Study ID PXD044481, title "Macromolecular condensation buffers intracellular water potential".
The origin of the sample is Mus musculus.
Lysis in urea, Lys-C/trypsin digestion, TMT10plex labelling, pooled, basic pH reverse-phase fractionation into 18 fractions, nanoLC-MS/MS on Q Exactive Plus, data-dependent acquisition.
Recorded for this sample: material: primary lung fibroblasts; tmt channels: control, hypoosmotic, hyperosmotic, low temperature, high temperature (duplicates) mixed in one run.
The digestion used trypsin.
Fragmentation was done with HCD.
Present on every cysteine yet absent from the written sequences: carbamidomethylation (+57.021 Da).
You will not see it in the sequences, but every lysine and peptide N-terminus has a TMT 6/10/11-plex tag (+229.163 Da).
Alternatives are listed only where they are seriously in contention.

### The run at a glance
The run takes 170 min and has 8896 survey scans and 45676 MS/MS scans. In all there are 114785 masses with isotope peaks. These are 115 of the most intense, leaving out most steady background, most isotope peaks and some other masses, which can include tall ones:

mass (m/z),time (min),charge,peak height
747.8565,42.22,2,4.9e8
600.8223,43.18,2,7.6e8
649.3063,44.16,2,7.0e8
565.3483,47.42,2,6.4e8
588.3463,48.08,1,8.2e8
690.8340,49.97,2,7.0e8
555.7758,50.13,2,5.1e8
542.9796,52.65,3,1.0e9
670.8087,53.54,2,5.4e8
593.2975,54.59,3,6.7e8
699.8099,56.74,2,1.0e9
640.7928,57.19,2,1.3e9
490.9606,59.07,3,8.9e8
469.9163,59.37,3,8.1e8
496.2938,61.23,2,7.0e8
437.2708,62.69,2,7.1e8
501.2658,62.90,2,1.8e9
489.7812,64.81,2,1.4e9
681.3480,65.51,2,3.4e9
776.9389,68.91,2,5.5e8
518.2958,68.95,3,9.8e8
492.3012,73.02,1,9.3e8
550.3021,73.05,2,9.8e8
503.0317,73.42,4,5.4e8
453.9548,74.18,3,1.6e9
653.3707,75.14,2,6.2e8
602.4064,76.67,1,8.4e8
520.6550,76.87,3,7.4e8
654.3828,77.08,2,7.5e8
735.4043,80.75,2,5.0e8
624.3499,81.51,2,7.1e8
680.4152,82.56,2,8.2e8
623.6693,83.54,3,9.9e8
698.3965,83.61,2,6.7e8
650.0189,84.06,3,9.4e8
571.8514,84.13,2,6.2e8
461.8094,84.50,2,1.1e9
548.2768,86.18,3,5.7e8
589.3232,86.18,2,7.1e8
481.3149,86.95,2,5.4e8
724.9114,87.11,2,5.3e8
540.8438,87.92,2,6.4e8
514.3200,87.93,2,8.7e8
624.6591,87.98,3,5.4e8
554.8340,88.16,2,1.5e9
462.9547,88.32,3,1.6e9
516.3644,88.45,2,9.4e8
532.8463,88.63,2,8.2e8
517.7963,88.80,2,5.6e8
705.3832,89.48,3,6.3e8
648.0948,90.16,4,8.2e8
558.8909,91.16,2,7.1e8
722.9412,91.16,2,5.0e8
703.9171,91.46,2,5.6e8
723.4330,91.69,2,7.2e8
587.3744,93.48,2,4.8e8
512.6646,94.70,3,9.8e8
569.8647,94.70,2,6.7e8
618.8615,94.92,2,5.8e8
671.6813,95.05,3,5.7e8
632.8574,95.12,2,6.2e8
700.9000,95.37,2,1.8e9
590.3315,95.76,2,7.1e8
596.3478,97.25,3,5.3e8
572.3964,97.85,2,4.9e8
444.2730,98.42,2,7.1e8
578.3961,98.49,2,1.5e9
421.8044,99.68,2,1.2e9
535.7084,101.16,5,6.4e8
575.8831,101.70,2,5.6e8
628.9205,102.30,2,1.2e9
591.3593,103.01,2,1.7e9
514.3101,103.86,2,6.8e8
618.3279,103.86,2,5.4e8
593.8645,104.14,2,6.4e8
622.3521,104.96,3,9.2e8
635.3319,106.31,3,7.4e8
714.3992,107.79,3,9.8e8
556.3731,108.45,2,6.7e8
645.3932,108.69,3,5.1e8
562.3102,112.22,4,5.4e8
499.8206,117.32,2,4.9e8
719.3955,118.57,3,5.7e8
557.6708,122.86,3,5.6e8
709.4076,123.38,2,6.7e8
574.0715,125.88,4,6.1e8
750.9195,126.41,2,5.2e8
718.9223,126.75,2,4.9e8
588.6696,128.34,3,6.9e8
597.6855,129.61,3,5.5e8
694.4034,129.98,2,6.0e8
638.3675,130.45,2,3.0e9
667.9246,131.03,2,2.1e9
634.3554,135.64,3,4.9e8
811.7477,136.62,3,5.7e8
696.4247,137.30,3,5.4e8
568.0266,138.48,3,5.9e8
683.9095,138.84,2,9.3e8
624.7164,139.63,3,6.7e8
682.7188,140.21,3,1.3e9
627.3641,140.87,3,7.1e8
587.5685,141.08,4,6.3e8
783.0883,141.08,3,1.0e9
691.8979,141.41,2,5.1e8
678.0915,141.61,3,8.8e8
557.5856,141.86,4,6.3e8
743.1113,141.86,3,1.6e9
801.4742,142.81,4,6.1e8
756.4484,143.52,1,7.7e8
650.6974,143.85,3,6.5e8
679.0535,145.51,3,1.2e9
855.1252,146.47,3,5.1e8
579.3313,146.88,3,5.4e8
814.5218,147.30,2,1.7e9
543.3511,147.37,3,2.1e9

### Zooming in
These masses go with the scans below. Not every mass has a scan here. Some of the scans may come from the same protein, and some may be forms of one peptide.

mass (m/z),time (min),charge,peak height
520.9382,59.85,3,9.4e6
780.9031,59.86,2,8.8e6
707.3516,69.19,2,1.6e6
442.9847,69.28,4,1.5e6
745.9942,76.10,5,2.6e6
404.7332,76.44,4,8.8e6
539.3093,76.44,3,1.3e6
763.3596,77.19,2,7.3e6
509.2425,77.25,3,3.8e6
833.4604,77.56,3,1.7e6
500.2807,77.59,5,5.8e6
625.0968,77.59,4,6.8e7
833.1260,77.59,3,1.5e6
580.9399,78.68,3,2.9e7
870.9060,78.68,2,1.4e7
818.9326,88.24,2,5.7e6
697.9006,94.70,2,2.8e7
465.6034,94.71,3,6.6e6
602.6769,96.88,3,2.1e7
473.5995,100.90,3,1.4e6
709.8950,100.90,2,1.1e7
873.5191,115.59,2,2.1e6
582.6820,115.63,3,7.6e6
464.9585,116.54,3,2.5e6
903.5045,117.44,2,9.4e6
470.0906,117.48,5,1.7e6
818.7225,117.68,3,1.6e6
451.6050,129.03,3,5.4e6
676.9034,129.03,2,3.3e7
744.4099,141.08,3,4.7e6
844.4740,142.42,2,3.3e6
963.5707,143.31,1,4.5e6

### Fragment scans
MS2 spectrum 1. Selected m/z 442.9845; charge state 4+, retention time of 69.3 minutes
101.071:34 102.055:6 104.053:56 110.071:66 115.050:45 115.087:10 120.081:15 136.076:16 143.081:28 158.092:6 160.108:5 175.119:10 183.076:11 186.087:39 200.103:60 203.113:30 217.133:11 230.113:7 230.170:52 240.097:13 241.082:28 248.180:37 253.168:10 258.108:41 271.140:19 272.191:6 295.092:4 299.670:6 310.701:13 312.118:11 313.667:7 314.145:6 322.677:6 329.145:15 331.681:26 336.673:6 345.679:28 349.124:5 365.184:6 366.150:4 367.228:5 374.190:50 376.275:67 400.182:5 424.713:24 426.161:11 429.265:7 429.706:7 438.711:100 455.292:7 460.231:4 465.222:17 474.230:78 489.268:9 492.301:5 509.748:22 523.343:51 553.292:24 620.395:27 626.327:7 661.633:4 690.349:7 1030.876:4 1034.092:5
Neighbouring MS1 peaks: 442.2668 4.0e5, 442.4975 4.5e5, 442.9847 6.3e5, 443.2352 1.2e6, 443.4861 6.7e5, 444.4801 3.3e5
Proposed sequence: HADHGEAAMPFK - 99%
Source protein: Epidermal growth factor receptor kinase substrate 8 (Eps8, Q08509)
Assignments: 102.055 = immonium E | 104.053 = immonium M | 110.071 = immonium H | 115.087 = AA-CO internal | 120.081 = immonium F | 143.081 = AA internal | 230.170 = tag ion | 240.097 = GEA-H2O internal | 258.108 = GEA internal | 310.701 = y3++ | 329.145 = GEAA internal | 336.673 = b4-H2O++ | 345.679 = b4++ | 365.184 = b5-H2O++ | 367.228 = b1 | 374.190 = b5++ | 376.275 = y1 | 429.706 = b6-H2O++ | 438.711 = b6++ | 465.222 = b11+++ | 474.230 = b7++ | 509.748 = b8++ | 523.343 = y2 | 553.292 = b3 | 620.395 = y3 | 690.349 = b4

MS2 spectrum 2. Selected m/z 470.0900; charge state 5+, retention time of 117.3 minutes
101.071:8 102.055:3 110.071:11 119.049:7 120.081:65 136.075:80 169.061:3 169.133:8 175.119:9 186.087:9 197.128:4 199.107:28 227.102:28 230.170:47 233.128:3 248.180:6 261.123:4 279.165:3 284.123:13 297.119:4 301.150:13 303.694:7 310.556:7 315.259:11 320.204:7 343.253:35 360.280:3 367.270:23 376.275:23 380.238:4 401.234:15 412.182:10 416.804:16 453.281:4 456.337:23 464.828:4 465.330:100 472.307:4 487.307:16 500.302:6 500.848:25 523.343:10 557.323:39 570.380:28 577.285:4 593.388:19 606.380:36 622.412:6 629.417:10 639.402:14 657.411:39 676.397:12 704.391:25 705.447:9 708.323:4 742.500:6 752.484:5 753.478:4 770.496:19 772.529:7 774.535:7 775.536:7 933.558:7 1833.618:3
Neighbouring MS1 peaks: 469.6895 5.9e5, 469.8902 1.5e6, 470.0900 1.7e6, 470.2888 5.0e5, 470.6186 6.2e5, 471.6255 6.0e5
Proposed sequence: LINSLYPEGQAPVKK with an M+2 precursor - 99%
Source protein: Transgelin-2 (Tagln2, Q9WVA4)
Assignments: 101.071 = immonium Q | 102.055 = immonium E | 136.075 = immonium Y | 169.133 = PV-CO internal | 186.087 = GQ internal | 197.128 = PV internal | 199.107 = PE-CO internal | 227.102 = PE internal | 230.170 = tag ion | 233.128 = YP-CO internal | 261.123 = YP internal | 284.123 = PEG internal | 310.556 = y4+++ | 315.259 = a1 | 343.253 = b1 | 367.270 = y2++ | 376.275 = y1 | 412.182 = PEGQ internal | 416.804 = y3++ | 456.337 = b2 | 465.330 = y4++ | 500.848 = y5++ | 570.380 = b3 | 593.388 = y7++ | 629.417 = a4 | 639.402 = b4-H2O | 657.411 = b4 | 742.500 = a5 | 752.484 = b5-H2O | 770.496 = b5 | 933.558 = b6

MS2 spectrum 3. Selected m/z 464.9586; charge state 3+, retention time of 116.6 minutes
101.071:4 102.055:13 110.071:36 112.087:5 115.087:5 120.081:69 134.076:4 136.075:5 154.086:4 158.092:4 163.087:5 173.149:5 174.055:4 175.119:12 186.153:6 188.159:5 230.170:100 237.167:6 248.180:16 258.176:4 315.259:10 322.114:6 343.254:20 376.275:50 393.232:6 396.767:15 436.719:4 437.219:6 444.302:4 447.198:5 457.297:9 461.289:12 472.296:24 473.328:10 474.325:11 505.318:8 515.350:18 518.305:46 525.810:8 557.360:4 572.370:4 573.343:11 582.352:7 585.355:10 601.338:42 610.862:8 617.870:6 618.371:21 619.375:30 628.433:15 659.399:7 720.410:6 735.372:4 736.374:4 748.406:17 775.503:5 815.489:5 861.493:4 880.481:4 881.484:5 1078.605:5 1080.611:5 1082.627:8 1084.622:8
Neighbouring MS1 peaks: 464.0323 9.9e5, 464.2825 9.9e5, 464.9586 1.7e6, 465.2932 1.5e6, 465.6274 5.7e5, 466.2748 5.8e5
Proposed sequence: IEEFIRK - 80%; LEEFLRK - 20%
I/L variants: identical fragment masses.
Source protein: Phospholipase D1 (Pld1, Q9Z280) (or a close relative)
Assignments, taking the likeliest candidate: 102.055 = immonium E | 112.087 = immonium R-NH3 | 120.081 = immonium F | 230.170 = tag ion | 258.176 = y2-NH3++ | 315.259 = a1 | 343.254 = b1 | 376.275 = y1 | 396.767 = y4++ | 444.302 = a2 | 461.289 = y5++ | 472.296 = b2 | 515.350 = y2-NH3 | 525.810 = y6++ | 573.343 = a3 | 601.338 = b3 | 628.433 = y3-NH3 | 720.410 = a4 | 748.406 = b4 | 775.503 = y4-NH3 | 861.493 = b5

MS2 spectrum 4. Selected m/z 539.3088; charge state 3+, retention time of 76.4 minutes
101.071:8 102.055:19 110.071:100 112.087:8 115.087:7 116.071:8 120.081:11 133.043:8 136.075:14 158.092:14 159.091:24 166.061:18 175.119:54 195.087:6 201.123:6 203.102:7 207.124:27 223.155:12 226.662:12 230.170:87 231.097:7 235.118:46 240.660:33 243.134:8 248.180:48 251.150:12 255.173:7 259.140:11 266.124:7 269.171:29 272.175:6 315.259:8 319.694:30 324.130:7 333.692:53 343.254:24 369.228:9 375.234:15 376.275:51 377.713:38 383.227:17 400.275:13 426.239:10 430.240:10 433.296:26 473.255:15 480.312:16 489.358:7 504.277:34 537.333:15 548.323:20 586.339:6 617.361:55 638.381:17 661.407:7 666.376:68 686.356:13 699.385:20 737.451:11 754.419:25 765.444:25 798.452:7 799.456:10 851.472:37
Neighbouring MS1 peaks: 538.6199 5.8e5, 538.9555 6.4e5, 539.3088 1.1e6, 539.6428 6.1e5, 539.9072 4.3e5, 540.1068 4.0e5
Proposed sequence: LHGEVPHIEVTR - 99%
Source protein: RAB11-binding protein RELCH (Relch, Q148V7)
Assignments: 102.055 = immonium E | 110.071 = immonium H | 112.087 = immonium R-NH3 | 158.092 = y1-NH3 | 175.119 = y1 | 195.087 = HG internal | 201.123 = VT internal | 207.124 = PH-CO internal | 223.155 = HI-CO internal | 230.170 = tag ion | 235.118 = PH internal | 240.660 = b2++ | 243.134 = IE internal | 251.150 = HI internal | 259.140 = y2-NH3 | 269.171 = b3++ | 315.259 = a1 | 324.130 = HGE internal | 333.692 = b4++ | 343.254 = b1 | 375.234 = y3 | 377.713 = y6++ | 383.227 = b5++ | 426.239 = y7++ | 480.312 = b2 | 504.277 = y4 | 537.333 = b3 | 617.361 = y5 | 638.381 = a4 | 666.376 = b4 | 737.451 = a5 | 754.419 = y6 | 765.444 = b5 | 851.472 = y7

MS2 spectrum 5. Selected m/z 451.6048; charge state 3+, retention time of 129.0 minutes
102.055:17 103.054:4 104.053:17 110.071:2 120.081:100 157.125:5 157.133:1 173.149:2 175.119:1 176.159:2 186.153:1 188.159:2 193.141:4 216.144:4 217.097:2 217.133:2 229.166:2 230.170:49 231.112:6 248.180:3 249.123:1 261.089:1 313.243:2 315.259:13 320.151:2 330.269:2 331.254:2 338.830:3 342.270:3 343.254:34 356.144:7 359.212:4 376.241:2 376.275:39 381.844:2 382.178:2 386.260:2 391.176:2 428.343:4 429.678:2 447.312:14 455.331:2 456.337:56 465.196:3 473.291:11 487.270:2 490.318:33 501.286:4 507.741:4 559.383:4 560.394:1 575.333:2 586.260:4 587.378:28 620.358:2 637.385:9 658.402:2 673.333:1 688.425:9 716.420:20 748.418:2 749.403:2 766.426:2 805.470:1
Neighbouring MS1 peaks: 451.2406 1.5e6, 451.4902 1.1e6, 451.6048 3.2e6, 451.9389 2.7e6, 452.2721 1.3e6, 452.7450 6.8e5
Proposed sequence: ILMEFNK - 99%
Source protein: Structural maintenance of chromosomes protein 3 (Smc3, Q9CW03)
Assignments: 102.055 = immonium E | 104.053 = immonium M | 120.081 = immonium F | 230.170 = tag ion | 261.089 = ME internal | 315.259 = a1 | 343.254 = b1 | 376.275 = y1 | 428.343 = a2 | 456.337 = b2 | 473.291 = y2-NH3 | 490.318 = y2 | 559.383 = a3 | 587.378 = b3 | 620.358 = y3-NH3 | 637.385 = y3 | 688.425 = a4 | 716.420 = b4 | 748.418 = y4-H2O | 749.403 = y4-NH3 | 766.426 = y4

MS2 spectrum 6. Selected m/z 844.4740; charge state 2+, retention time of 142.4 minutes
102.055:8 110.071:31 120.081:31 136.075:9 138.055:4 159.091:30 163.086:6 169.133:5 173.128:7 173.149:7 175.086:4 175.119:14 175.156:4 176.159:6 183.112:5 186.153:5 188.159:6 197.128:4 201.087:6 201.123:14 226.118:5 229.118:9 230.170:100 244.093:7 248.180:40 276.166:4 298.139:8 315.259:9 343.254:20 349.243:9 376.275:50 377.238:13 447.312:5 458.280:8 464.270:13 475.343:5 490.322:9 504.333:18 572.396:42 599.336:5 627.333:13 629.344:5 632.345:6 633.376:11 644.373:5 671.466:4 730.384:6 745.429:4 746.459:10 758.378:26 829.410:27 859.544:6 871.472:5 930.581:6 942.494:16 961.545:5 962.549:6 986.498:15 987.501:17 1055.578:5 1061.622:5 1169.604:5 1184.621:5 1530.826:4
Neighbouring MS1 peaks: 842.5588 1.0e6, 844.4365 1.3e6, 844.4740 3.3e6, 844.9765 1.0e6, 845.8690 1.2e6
Proposed sequence: FSYMAIIEGAK - 99%
Source protein: Tyrosine-protein phosphatase non-receptor type 2 (Ptpn2, Q06180)
Assignments: 102.055 = immonium E | 120.081 = immonium F | 136.075 = immonium Y | 230.170 = tag ion | 349.243 = a1 | 376.275 = y1 | 377.238 = b1 | 447.312 = y2 | 464.270 = b2 | 504.333 = y3 | 599.336 = a3 | 627.333 = b3 | 633.376 = y4 | 746.459 = y5 | 758.378 = b4 | 829.410 = b5 | 859.544 = y6 | 930.581 = y7 | 942.494 = b6 | 1055.578 = b7 | 1061.622 = y8 | 1184.621 = b8

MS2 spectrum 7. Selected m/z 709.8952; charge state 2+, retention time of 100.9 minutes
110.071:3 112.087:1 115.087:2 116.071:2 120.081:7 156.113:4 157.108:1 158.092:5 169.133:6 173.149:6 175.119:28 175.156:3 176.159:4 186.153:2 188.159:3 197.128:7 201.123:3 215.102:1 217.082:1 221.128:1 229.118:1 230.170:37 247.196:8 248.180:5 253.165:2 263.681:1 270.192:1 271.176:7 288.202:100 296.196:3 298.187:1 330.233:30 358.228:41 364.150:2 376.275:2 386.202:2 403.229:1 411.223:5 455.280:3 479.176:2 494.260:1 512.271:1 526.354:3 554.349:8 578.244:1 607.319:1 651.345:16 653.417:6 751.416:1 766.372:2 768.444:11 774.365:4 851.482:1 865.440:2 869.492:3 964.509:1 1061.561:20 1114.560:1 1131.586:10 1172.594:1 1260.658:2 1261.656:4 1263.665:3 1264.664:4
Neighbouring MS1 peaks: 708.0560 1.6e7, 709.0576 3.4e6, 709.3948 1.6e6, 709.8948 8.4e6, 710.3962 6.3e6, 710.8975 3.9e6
Proposed sequence: QPVVDTFDIR - 99%
Source protein: Histone-arginine methyltransferase CARM1 (Carm1, Q9WVG6)
Assignments: 112.087 = immonium R-NH3 | 120.081 = immonium F | 157.108 = y1-H2O | 158.092 = y1-NH3 | 169.133 = PV-CO internal | 175.119 = y1 | 197.128 = PV internal | 201.123 = DI-CO internal | 215.102 = VD internal | 217.082 = DT internal | 229.118 = DI internal | 230.170 = tag ion | 270.192 = y2-H2O | 271.176 = y2-NH3 | 288.202 = y2 | 296.196 = PVV internal | 330.233 = a1 | 358.228 = b1 | 364.150 = DTF internal | 386.202 = y3-NH3 | 403.229 = y3 | 411.223 = PVVD internal | 455.280 = b2 | 479.176 = DTFD internal | 512.271 = PVVDT internal | 526.354 = a3 | 554.349 = b3 | 651.345 = y5 | 653.417 = b4 | 751.416 = b5-NH3 | 766.372 = y6 | 768.444 = b5 | 851.482 = b6-H2O | 865.440 = y7 | 869.492 = b6 | 964.509 = y8 | 1061.561 = y9 | 1114.560 = b8-NH3 | 1131.586 = b8

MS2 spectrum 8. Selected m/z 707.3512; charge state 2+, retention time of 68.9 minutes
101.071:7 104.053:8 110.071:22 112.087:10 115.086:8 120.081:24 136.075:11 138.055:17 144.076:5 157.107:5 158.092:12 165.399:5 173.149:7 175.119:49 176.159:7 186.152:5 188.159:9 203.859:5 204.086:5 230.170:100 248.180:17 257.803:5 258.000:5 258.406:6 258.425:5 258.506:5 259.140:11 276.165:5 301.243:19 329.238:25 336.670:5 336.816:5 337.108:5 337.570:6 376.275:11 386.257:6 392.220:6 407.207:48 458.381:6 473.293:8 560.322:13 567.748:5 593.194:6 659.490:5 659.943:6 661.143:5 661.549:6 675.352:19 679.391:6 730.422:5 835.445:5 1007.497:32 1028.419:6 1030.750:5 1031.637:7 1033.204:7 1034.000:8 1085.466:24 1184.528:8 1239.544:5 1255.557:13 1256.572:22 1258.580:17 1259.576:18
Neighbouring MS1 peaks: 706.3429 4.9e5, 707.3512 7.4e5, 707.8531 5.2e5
Proposed sequence: VGSSFQGDMTR - 99%
Source protein: Intraflagellar transport-associated protein (Iftap, Q9CQI4)
Assignments: 101.071 = immonium Q | 104.053 = immonium M | 112.087 = immonium R-NH3 | 120.081 = immonium F | 157.107 = y1-H2O | 158.092 = y1-NH3 | 175.119 = y1 | 230.170 = tag ion | 259.140 = y2-NH3 | 276.165 = y2 | 301.243 = a1 | 329.238 = b1 | 386.257 = b2 | 407.207 = y3 | 473.293 = b3 | 560.322 = b4 | 835.445 = b6 | 1007.497 = b8 | 1085.466 = y10

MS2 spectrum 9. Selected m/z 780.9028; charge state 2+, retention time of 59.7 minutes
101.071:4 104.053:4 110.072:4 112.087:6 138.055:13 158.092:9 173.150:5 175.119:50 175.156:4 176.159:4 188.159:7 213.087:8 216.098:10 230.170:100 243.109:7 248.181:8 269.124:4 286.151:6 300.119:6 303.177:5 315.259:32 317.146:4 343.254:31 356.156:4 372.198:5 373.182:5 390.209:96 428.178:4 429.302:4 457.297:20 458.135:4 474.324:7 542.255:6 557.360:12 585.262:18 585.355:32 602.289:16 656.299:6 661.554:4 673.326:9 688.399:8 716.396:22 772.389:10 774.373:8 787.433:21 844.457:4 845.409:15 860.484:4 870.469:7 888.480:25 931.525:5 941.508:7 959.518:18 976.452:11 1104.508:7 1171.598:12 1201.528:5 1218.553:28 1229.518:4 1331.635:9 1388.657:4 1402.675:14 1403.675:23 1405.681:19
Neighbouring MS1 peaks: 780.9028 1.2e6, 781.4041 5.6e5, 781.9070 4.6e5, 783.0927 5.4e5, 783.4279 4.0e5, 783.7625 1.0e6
Proposed sequence: INQMATAPDSQR - 99%
Source protein: Structural maintenance of chromosomes protein 3 (Smc3, Q9CW03)
Assignments: 101.071 = immonium Q | 104.053 = immonium M | 112.087 = immonium R-NH3 | 158.092 = y1-NH3 | 175.119 = y1 | 213.087 = PD internal | 216.098 = SQ internal | 230.170 = tag ion | 243.109 = NQ internal | 286.151 = y2-NH3 | 300.119 = PDS internal | 303.177 = y2 | 315.259 = a1 | 343.254 = b1 | 372.198 = y3-H2O | 373.182 = y3-NH3 | 390.209 = y3 | 428.178 = PDSQ internal | 429.302 = a2 | 457.297 = b2 | 557.360 = a3 | 585.262 = y5-NH3 | 585.355 = b3 | 602.289 = y5 | 656.299 = y6-NH3 | 673.326 = y6 | 688.399 = a4 | 716.396 = b4 | 772.389 = parent-NH3++ | 774.373 = y7 | 787.433 = b5 | 845.409 = y8 | 860.484 = a6 | 870.469 = b6-H2O | 888.480 = b6 | 931.525 = a7 | 941.508 = b7-H2O | 959.518 = b7 | 976.452 = y9 | 1104.508 = y10 | 1171.598 = b9 | 1201.528 = y11-NH3 | 1218.553 = y11

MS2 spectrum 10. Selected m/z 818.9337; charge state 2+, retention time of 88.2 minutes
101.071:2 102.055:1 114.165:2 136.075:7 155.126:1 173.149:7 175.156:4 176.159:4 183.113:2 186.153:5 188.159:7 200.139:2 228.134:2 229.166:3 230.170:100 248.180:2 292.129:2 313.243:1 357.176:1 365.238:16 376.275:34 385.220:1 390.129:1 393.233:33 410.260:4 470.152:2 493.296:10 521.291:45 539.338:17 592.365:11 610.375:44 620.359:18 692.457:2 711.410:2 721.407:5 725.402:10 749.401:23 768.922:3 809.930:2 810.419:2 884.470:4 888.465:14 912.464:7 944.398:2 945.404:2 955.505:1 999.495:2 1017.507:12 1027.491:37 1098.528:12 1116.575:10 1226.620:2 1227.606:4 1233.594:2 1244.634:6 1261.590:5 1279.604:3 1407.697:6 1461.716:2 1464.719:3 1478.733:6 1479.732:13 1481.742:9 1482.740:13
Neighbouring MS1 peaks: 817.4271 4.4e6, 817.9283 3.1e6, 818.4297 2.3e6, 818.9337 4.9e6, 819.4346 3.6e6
Proposed sequence: YQVEYDAYK - 99%
Source protein: Transmembrane protein 11, mitochondrial (Tmem11, Q8BK08)
Assignments: 101.071 = immonium Q | 102.055 = immonium E | 136.075 = immonium Y | 200.139 = QV-CO internal | 228.134 = QV internal | 230.170 = tag ion | 357.176 = QVE internal | 365.238 = a1 | 376.275 = y1 | 393.233 = b1 | 493.296 = a2 | 521.291 = b2 | 539.338 = y2 | 592.365 = a3 | 610.375 = y3 | 620.359 = b3 | 721.407 = a4 | 725.402 = y4 | 749.401 = b4 | 809.930 = parent-H2O++ | 810.419 = parent-NH3++ | 884.470 = a5 | 888.465 = y5 | 912.464 = b5 | 999.495 = y6-H2O | 1017.507 = y6 | 1027.491 = b6 | 1098.528 = b7 | 1116.575 = y7 | 1226.620 = y8-H2O | 1227.606 = y8-NH3 | 1233.594 = a8 | 1244.634 = y8 | 1261.590 = b8

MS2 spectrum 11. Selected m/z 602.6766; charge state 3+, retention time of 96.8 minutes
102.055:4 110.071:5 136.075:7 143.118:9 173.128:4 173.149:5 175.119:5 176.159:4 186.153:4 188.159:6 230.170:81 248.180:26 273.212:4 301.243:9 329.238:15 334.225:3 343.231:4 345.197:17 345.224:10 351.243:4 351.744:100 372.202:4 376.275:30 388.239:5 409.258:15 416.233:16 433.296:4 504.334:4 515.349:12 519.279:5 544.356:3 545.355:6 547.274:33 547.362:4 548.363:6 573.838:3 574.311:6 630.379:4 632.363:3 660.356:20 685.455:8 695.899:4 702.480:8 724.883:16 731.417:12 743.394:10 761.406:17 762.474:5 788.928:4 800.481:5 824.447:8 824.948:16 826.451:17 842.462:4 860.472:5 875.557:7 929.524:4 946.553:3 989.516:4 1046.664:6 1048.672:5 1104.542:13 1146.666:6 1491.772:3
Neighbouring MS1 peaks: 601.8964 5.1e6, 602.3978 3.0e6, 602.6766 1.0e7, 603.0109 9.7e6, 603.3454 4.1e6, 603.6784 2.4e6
Proposed sequence: DAMITVEDGIRK - 99%
Source protein: Epidermal growth factor receptor kinase substrate 8 (Eps8, Q08509)
Assignments: 102.055 = immonium E | 230.170 = tag ion | 343.231 = y4-NH3++ | 345.197 = b1 | 351.744 = y4++ | 376.275 = y1 | 388.239 = a2 | 409.258 = y5++ | 416.233 = b2 | 515.349 = y2-NH3 | 519.279 = a3 | 547.274 = b3 | 573.838 = y8++ | 630.379 = y9++ | 632.363 = a4 | 660.356 = b4 | 685.455 = y4-NH3 | 695.899 = y10++ | 702.480 = y4 | 731.417 = y11++ | 743.394 = b5-H2O | 761.406 = b5 | 800.481 = y5-NH3 | 842.462 = b6-H2O | 860.472 = b6 | 929.524 = y6-NH3 | 946.553 = y6 | 989.516 = b7 | 1104.542 = b8 | 1146.666 = y8

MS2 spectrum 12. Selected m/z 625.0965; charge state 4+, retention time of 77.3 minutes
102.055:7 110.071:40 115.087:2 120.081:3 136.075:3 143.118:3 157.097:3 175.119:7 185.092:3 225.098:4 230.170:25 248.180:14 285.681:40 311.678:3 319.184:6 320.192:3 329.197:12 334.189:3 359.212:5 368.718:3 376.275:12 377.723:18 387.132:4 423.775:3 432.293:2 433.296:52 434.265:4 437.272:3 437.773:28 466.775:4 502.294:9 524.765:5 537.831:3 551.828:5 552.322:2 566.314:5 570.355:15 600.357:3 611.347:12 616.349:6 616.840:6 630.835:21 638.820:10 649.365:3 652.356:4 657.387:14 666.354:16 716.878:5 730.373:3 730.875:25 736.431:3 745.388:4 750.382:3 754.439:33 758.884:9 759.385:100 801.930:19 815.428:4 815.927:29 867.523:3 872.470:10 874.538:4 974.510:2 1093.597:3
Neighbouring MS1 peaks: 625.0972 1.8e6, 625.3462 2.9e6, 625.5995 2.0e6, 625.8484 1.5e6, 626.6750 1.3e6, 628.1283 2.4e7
Proposed sequence: ESAKPCEAEGILPSHGK - 99%
Source protein: NADH:ubiquinone oxidoreductase core subunit V3 (Ndufv3, Q3U422)
Assignments: 102.055 = immonium E | 110.071 = immonium H | 157.097 = PS-CO internal | 185.092 = PS internal | 225.098 = SH internal | 230.170 = tag ion | 285.681 = y3++ | 320.192 = y4-H2O++ | 329.197 = y4++ | 359.212 = b1 | 368.718 = y5-H2O++ | 376.275 = y1 | 377.723 = y5++ | 387.132 = PCE internal | 433.296 = y2 | 434.265 = y6++ | 437.773 = b4++ | 566.314 = b6++ | 570.355 = y3 | 630.835 = b7++ | 657.387 = y4 | 666.354 = b8++ | 730.875 = b9++ | 736.431 = y5-H2O | 750.382 = b10-H2O++ | 754.439 = y5 | 759.385 = b10++ | 815.927 = b11++ | 867.523 = y6 | 872.470 = b12++ | 874.538 = b4

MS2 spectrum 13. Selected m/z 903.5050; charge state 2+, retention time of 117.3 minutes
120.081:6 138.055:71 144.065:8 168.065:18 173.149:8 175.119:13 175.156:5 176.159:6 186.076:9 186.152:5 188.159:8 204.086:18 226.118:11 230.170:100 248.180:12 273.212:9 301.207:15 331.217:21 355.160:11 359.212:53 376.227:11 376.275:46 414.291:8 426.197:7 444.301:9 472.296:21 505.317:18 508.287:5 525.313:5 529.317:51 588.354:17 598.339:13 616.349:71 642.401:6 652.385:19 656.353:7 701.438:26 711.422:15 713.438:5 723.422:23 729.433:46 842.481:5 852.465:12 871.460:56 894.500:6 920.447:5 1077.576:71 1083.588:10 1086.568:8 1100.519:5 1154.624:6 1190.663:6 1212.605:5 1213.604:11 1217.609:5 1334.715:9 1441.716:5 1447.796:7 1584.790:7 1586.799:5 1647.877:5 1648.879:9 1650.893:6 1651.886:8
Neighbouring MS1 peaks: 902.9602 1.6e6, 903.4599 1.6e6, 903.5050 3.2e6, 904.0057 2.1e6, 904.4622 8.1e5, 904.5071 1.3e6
Proposed sequence: ELGSLPQEAFEK - 99%
Source protein: Structural maintenance of chromosomes protein 3 (Smc3, Q9CW03)
Assignments: 120.081 = immonium F | 226.118 = PQ internal | 230.170 = tag ion | 331.217 = a1 | 355.160 = PQE internal | 359.212 = b1 | 376.275 = y1 | 426.197 = PQEA internal | 444.301 = a2 | 472.296 = b2 | 505.317 = y2 | 529.317 = b3 | 588.354 = a4 | 598.339 = b4-H2O | 616.349 = b4 | 652.385 = y3 | 701.438 = a5 | 711.422 = b5-H2O | 723.422 = y4 | 729.433 = b5 | 852.465 = y5 | 894.500 = parent-H2O++ | 1077.576 = y7 | 1083.588 = b8 | 1154.624 = b9 | 1190.663 = y8 | 1334.715 = y10 | 1447.796 = y11

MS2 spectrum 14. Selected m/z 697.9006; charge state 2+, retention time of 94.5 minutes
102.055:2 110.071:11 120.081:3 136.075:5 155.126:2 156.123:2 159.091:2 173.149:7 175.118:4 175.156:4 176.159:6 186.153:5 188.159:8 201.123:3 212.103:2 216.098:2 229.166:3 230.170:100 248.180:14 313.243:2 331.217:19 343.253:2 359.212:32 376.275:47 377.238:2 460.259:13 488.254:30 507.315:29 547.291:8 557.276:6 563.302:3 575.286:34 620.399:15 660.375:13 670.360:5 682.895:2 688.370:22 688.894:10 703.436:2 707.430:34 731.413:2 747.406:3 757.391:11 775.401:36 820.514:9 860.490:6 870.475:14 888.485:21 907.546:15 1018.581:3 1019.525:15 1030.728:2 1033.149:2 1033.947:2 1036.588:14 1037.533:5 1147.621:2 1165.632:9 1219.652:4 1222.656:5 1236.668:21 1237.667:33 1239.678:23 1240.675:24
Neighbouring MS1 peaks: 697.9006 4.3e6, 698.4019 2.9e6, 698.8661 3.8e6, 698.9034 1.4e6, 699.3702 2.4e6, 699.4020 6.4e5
Proposed sequence: EESISLMK - 99%
Source protein: Structural maintenance of chromosomes protein 3 (Smc3, Q9CW03)
Assignments: 102.055 = immonium E | 201.123 = SI internal | 230.170 = tag ion | 331.217 = a1 | 359.212 = b1 | 376.275 = y1 | 460.259 = a2 | 488.254 = b2 | 507.315 = y2 | 547.291 = a3 | 557.276 = b3-H2O | 575.286 = b3 | 620.399 = y3 | 660.375 = a4 | 670.360 = b4-H2O | 688.370 = b4 | 688.894 = parent-H2O++ | 707.430 = y4 | 747.406 = a5 | 757.391 = b5-H2O | 775.401 = b5 | 820.514 = y5 | 860.490 = a6 | 870.475 = b6-H2O | 888.485 = b6 | 907.546 = y6 | 1018.581 = y7-H2O | 1019.525 = b7 | 1036.588 = y7

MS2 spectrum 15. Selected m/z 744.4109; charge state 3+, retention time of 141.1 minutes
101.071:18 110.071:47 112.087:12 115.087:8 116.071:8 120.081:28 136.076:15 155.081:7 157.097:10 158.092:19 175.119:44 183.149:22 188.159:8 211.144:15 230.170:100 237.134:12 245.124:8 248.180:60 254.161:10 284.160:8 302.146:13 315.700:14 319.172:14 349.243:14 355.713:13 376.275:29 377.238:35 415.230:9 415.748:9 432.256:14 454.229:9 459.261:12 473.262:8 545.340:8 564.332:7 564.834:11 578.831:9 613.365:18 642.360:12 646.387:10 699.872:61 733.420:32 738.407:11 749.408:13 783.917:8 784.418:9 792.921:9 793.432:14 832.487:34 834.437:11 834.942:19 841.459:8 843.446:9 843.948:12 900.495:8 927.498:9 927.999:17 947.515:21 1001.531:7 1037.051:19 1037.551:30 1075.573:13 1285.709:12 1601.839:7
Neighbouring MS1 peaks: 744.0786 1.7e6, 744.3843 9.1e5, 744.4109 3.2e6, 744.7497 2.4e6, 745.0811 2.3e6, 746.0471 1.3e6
Proposed sequence: FPRPMSPLQDVSTIIGSR with an M+1 precursor - 99%
Source protein: RAB11-binding protein RELCH (Relch, Q148V7)
Assignments: 101.071 = immonium Q | 112.087 = immonium R-NH3 | 120.081 = immonium F | 158.092 = y1-NH3 | 175.119 = y1 | 183.149 = PL-CO internal | 211.144 = PL internal | 230.170 = tag ion | 245.124 = y2-NH3 | 254.161 = PR internal | 302.146 = y3-NH3 | 315.700 = b3++ | 319.172 = y3 | 349.243 = a1 | 355.713 = b4-NH3++ | 377.238 = b1 | 415.230 = y4-NH3 | 432.256 = y4 | 454.229 = PLQD internal | 473.262 = b6++ | 545.340 = y5 | 613.365 = b3-NH3 | 642.360 = b9++ | 646.387 = y6 | 699.872 = b10++ | 733.420 = y7 | 738.407 = parent-NH3+++ | 749.408 = b11++ | 783.917 = b12-H2O++ | 784.418 = b12-H2O++ isotope | 792.921 = b12++ | 832.487 = y8 | 834.437 = b13-H2O++ | 834.942 = b13-H2O++ isotope | 841.459 = b5-NH3 | 843.446 = b13++ | 843.948 = b13++ isotope | 927.498 = y17++ | 927.999 = y17++ isotope | 947.515 = y9 | 1075.573 = y10 | 1285.709 = y12

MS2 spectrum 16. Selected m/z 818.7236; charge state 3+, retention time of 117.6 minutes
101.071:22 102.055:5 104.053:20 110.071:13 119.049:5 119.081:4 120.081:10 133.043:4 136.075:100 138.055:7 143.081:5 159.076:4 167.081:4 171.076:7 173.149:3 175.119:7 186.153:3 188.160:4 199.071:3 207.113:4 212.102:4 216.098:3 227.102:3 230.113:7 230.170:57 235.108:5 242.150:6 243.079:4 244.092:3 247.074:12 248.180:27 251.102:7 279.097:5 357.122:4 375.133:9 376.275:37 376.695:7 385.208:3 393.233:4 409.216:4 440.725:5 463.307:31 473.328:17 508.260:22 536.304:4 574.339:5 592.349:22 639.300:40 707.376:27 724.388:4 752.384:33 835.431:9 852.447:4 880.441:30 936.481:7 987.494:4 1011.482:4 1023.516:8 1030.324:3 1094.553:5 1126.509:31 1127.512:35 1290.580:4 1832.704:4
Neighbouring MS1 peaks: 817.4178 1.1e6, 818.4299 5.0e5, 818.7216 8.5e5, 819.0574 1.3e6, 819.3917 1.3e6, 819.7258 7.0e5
Proposed sequence: YDMLQMDYAASTQDESK - 99%
Source protein: Poly [ADP-ribose] polymerase 2 (Parp2, O88554)
Assignments: 101.071 = immonium Q | 102.055 = immonium E | 104.053 = immonium M | 136.075 = immonium Y | 143.081 = AA internal | 159.076 = AS internal | 207.113 = YA-CO internal | 212.102 = TQ-H2O internal | 216.098 = QD-CO internal | 230.113 = TQ internal | 230.170 = tag ion | 235.108 = YA internal | 242.150 = LQ internal | 244.092 = QD internal | 247.074 = DM internal | 251.102 = DY-CO internal | 279.097 = DY internal | 375.133 = QMD internal | 376.275 = y1 | 393.233 = b1 | 409.216 = y5-H2O++ | 463.307 = y2 | 508.260 = b2 | 574.339 = y3-H2O | 592.349 = y3 | 639.300 = b3 | 707.376 = y4 | 724.388 = a4 | 752.384 = b4 | 835.431 = y5 | 852.447 = a5 | 880.441 = b5 | 936.481 = y6 | 1011.482 = b6 | 1023.516 = y7 | 1094.553 = y8 | 1126.509 = b7 | 1127.512 = b7 isotope

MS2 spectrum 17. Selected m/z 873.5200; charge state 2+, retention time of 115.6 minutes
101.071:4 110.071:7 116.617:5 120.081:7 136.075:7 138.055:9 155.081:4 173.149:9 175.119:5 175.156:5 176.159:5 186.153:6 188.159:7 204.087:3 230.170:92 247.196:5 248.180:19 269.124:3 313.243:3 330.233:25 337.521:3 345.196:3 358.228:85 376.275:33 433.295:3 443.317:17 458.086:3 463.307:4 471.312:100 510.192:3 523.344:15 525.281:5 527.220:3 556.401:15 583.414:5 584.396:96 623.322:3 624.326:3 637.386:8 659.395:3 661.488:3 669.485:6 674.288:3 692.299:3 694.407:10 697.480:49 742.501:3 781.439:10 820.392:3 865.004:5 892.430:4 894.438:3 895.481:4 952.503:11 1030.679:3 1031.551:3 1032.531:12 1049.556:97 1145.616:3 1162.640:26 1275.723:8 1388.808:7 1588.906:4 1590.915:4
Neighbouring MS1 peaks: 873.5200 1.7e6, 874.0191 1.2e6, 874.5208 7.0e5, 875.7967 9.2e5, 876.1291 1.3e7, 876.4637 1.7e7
Proposed sequence: QLILPGNSGNFK - 99%
Source protein: SLAIN motif-containing protein 2 (Slain2, Q8CI08)
Assignments: 101.071 = immonium Q | 120.081 = immonium F | 155.081 = PG internal | 230.170 = tag ion | 269.124 = PGN internal | 330.233 = a1 | 358.228 = b1 | 376.275 = y1 | 443.317 = a2 | 471.312 = b2 | 523.344 = y2 | 525.281 = y8++ | 527.220 = PGNSGN internal | 556.401 = a3 | 584.396 = b3 | 637.386 = y3 | 669.485 = a4 | 694.407 = y4 | 697.480 = b4 | 781.439 = y5 | 865.004 = parent-NH3++ | 895.481 = y6 | 952.503 = y7 | 1031.551 = y8-H2O | 1032.531 = y8-NH3 | 1049.556 = y8 | 1145.616 = y9-NH3 | 1162.640 = y9 | 1275.723 = y10 | 1388.808 = y11

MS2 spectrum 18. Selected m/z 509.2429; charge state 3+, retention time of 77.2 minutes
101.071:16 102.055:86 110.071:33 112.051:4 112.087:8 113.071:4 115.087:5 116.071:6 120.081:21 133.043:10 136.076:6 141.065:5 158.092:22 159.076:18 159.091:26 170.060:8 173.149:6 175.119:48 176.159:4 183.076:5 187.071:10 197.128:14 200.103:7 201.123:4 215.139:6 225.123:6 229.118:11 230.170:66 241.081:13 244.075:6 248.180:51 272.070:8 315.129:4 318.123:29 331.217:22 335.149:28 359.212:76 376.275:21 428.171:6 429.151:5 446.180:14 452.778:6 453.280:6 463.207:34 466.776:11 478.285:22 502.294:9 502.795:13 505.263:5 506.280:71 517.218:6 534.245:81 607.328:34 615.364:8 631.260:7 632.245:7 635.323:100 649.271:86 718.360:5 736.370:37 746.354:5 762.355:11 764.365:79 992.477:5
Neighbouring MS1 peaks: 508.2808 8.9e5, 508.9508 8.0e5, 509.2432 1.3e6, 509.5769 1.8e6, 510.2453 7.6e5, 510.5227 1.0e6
Proposed sequence: EFEELDAQCR - 99%
Source protein: Tyrosine-protein phosphatase non-receptor type 2 (Ptpn2, Q06180)
Assignments: 101.071 = immonium Q | 102.055 = immonium E | 112.087 = immonium R-NH3 | 120.081 = immonium F | 133.043 = immonium C(cam) | 158.092 = y1-NH3 | 159.076 = DA-CO internal | 175.119 = y1 | 187.071 = DA internal | 200.103 = AQ internal | 201.123 = LD-CO internal | 229.118 = LD internal | 230.170 = tag ion | 315.129 = DAQ internal | 318.123 = y2-NH3 | 331.217 = a1 | 335.149 = y2 | 359.212 = b1 | 446.180 = y3-NH3 | 463.207 = y3 | 478.285 = a2 | 506.280 = b2 | 517.218 = y4-NH3 | 534.245 = y4 | 607.328 = a3 | 631.260 = y5-H2O | 632.245 = y5-NH3 | 635.323 = b3 | 649.271 = y5 | 736.370 = a4 | 746.354 = b4-H2O | 762.355 = y6 | 764.365 = b4 | 992.477 = b6

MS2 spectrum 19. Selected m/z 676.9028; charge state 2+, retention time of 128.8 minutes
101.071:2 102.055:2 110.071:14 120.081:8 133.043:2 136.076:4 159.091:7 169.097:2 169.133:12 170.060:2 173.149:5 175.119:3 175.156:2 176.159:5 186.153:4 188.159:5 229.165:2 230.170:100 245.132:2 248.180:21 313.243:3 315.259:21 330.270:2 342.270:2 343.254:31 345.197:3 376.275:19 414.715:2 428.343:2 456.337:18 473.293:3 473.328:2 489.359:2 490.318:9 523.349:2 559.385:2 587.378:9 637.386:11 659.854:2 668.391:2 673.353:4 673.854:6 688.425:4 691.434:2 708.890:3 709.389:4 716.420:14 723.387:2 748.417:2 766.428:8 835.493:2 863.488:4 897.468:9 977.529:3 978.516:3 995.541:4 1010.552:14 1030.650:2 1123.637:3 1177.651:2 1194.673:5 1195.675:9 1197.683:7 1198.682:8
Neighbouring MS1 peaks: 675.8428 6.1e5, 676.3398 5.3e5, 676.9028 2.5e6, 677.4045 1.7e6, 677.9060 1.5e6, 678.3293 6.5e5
Same neutral mass as scan 5, in a different charge state and at about the same time. Recurring here: that scan's b1, b2, b3, b4, y1, y2, y3 and y4.
Proposed sequence: ILMEFNK - 99%
Source protein: Structural maintenance of chromosomes protein 3 (Smc3, Q9CW03)
Assignments: 102.055 = immonium E | 120.081 = immonium F | 230.170 = tag ion | 245.132 = LM internal | 315.259 = a1 | 343.254 = b1 | 376.275 = y1 | 428.343 = a2 | 456.337 = b2 | 473.293 = y2-NH3 | 490.318 = y2 | 559.385 = a3 | 587.378 = b3 | 637.386 = y3 | 668.391 = parent-NH3++ | 688.425 = a4 | 716.420 = b4 | 748.417 = y4-H2O | 766.428 = y4 | 835.493 = a5 | 863.488 = b5 | 897.468 = y5 | 977.529 = b6 | 1010.552 = y6

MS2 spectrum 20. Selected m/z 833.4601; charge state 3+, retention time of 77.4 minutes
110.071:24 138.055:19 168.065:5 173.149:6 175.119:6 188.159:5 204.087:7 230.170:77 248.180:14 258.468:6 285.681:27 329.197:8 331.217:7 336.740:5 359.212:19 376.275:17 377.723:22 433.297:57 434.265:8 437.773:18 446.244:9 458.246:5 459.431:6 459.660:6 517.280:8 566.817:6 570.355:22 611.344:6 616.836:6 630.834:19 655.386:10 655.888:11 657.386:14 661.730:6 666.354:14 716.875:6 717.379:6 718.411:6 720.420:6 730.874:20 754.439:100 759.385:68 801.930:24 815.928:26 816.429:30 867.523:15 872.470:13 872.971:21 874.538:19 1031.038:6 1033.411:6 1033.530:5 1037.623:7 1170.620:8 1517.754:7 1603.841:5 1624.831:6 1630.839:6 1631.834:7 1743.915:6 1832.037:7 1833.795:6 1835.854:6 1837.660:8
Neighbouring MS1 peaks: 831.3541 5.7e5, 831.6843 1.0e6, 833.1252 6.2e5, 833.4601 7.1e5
Proposed sequence: ESAKPCEAEGILPSHGK with an M+1 precursor - 99%
Source protein: NADH:ubiquinone oxidoreductase core subunit V3 (Ndufv3, Q3U422)
Assignments: 110.071 = immonium H | 230.170 = tag ion | 285.681 = y3++ | 329.197 = y4++ | 331.217 = a1 | 359.212 = b1 | 376.275 = y1 | 377.723 = y5++ | 433.297 = y2 | 434.265 = y6++ | 437.773 = b4++ | 446.244 = b2 | 517.280 = b3 | 570.355 = y3 | 630.834 = b7++ | 657.386 = y4 | 666.354 = b8++ | 730.874 = b9++ | 754.439 = y5 | 759.385 = b10++ | 815.928 = b11++ | 816.429 = b11++ isotope | 867.523 = y6 | 872.470 = b12++ | 872.971 = b12++ isotope | 874.538 = b4 | 1037.623 = y8 | 1517.754 = b10 | 1630.839 = b11 | 1631.834 = b11 isotope

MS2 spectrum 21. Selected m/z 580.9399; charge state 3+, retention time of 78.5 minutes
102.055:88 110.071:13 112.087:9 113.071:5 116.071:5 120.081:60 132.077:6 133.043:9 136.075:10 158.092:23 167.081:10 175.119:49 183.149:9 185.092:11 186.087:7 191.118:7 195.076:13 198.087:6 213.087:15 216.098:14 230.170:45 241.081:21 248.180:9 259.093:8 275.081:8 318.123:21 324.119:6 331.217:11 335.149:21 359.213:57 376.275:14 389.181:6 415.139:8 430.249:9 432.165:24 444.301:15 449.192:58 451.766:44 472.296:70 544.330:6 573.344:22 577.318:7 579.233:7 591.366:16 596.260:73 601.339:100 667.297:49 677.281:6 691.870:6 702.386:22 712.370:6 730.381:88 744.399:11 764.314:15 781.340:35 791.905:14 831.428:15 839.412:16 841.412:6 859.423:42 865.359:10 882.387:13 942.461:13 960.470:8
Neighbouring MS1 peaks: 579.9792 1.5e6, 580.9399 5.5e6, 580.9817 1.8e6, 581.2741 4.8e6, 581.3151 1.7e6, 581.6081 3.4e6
Proposed sequence: ELEEETNAFNCR - 99%
Source protein: Septin-8 (Septin8, Q8CHH9)
Assignments: 102.055 = immonium E | 112.087 = immonium R-NH3 | 120.081 = immonium F | 133.043 = immonium C(cam) | 158.092 = y1-NH3 | 175.119 = y1 | 186.087 = NA internal | 198.087 = TN-H2O internal | 216.098 = TN internal | 230.170 = tag ion | 241.081 = EE-H2O internal | 259.093 = EE internal | 275.081 = NC internal | 318.123 = y2-NH3 | 331.217 = a1 | 335.149 = y2 | 359.213 = b1 | 432.165 = y3-NH3 | 444.301 = a2 | 449.192 = y3 | 472.296 = b2 | 573.344 = a3 | 579.233 = y4-NH3 | 596.260 = y4 | 601.339 = b3 | 667.297 = y5 | 702.386 = a4 | 712.370 = b4-H2O | 730.381 = b4 | 764.314 = y6-NH3 | 781.340 = y6 | 831.428 = a5 | 841.412 = b5-H2O | 859.423 = b5 | 865.359 = y7-NH3 | 882.387 = y7 | 942.461 = b6-H2O | 960.470 = b6

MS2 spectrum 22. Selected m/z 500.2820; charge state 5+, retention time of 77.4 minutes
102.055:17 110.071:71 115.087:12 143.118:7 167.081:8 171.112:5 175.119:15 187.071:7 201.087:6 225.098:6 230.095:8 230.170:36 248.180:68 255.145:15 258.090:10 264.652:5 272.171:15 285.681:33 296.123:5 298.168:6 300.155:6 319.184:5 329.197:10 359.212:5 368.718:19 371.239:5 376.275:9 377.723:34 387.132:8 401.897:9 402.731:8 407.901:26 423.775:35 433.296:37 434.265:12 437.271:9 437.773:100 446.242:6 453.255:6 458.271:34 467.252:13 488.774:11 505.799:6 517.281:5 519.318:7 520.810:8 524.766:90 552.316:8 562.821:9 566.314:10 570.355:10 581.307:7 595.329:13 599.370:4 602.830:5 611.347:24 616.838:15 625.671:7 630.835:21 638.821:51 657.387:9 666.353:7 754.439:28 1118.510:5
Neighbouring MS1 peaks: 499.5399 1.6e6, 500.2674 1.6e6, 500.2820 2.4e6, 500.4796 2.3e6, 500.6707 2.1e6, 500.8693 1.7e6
The same neutral mass as scan 12, at another charge and at about the same time. Shared peaks include scan 12's y2, y3, y3++, y4, y4++, y5, y5++ and y6++.
Proposed sequence: ESAKPCEAEGILPSHGK - 90%
Source protein: NADH:ubiquinone oxidoreductase core subunit V3 (Ndufv3, Q3U422)
Assignments: 102.055 = immonium E | 110.071 = immonium H | 230.170 = tag ion | 285.681 = y3++ | 300.155 = EGI internal | 329.197 = y4++ | 359.212 = b1 | 368.718 = y5-H2O++ | 376.275 = y1 | 377.723 = y5++ | 387.132 = PCE internal | 433.296 = y2 | 434.265 = y6++ | 437.773 = b4++ | 446.242 = b2 | 517.281 = b3 | 519.318 = y8++ | 566.314 = b6++ | 570.355 = y3 | 630.835 = b7++ | 657.387 = y4 | 666.353 = b8++ | 754.439 = y5

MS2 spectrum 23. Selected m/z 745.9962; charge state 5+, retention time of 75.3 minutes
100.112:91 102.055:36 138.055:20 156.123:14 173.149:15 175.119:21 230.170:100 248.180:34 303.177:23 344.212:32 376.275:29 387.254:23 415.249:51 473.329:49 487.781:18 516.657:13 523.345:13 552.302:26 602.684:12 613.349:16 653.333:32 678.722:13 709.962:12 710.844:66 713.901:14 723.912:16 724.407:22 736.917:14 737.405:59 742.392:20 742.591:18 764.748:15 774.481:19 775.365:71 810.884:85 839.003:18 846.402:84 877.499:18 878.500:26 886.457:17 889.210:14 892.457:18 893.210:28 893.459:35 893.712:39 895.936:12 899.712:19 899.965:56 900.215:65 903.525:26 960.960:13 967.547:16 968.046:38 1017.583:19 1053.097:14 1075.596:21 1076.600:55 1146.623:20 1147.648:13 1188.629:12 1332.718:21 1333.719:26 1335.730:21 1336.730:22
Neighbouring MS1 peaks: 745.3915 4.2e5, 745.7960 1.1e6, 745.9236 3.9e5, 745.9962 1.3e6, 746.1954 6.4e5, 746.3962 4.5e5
Proposed sequence: none found

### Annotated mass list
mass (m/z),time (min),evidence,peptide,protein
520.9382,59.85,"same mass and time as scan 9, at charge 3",INQMATAPDSQR,Smc3
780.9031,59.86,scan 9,INQMATAPDSQR,Smc3
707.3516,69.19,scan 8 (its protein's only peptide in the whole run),VGSSFQGDMTR,Iftap (rests on one peptide)
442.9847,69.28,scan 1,HADHGEAAMPFK,Eps8
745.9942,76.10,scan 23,unlabelled,-
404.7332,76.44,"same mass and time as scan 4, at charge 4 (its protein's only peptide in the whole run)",LHGEVPHIEVTR,Relch (rests on one peptide)
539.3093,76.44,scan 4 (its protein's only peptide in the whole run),LHGEVPHIEVTR,Relch (rests on one peptide)
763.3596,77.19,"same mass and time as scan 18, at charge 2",EFEELDAQCR,Ptpn2
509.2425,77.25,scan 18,EFEELDAQCR,Ptpn2
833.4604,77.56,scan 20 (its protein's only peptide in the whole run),ESAKPCEAEGILPSHGK with an M+1 precursor,Ndufv3 (rests on one peptide)
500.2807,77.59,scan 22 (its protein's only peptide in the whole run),ESAKPCEAEGILPSHGK,Ndufv3 (rests on one peptide)
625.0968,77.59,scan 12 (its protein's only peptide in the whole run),ESAKPCEAEGILPSHGK,Ndufv3 (rests on one peptide)
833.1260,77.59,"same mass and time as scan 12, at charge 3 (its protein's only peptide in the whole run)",ESAKPCEAEGILPSHGK,Ndufv3 (rests on one peptide)
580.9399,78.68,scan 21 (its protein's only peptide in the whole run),ELEEETNAFNCR,Septin8 (rests on one peptide)
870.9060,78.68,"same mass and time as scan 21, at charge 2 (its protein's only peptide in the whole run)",ELEEETNAFNCR,Septin8 (rests on one peptide)
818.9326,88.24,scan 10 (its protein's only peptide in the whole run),YQVEYDAYK,Tmem11 (rests on one peptide)
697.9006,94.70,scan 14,EESISLMK,Smc3
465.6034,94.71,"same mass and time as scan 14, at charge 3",EESISLMK,Smc3
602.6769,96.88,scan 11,DAMITVEDGIRK,Eps8
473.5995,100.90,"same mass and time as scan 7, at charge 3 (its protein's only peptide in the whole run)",QPVVDTFDIR,Carm1 (rests on one peptide)
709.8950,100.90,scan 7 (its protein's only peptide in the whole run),QPVVDTFDIR,Carm1 (rests on one peptide)
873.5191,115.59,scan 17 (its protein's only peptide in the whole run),QLILPGNSGNFK,Slain2 (rests on one peptide)
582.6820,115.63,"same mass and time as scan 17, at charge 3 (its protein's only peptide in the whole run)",QLILPGNSGNFK,Slain2 (rests on one peptide)
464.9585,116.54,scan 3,IEEFIRK (I or L uncertain),Pld1 (or a close relative)
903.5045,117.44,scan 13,ELGSLPQEAFEK,Smc3
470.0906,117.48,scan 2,LINSLYPEGQAPVKK with an M+2 precursor,Tagln2
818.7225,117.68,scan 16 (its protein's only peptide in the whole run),YDMLQMDYAASTQDESK,Parp2 (rests on one peptide)
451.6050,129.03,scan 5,ILMEFNK,Smc3
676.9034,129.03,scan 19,ILMEFNK,Smc3
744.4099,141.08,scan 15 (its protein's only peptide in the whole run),FPRPMSPLQDVSTIIGSR with an M+1 precursor,Relch (rests on one peptide)
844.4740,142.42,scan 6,FSYMAIIEGAK,Ptpn2
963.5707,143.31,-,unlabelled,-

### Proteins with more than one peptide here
- Scans 1 and 11: 2 peptides of Epidermal growth factor receptor kinase substrate 8 (Eps8, Q08509). These scans cover residues 79-90 and 502-513 of its 821 residues.
- Scans 4 and 15: 2 peptides of RAB11-binding protein RELCH (Relch, Q148V7). These scans cover residues 775-804 of its 1216 residues.
- Scans 5, 9, 13, 14 and 19: 4 peptides of Structural maintenance of chromosomes protein 3 (Smc3, Q9CW03). These scans cover residues 144-155, 173-180, 572-578 and 945-956 of its 1217 residues.
- Scans 6 and 18: 2 peptides of Tyrosine-protein phosphatase non-receptor type 2 (Ptpn2, Q06180). These scans cover residues 8-17 and 267-277 of its 406 residues.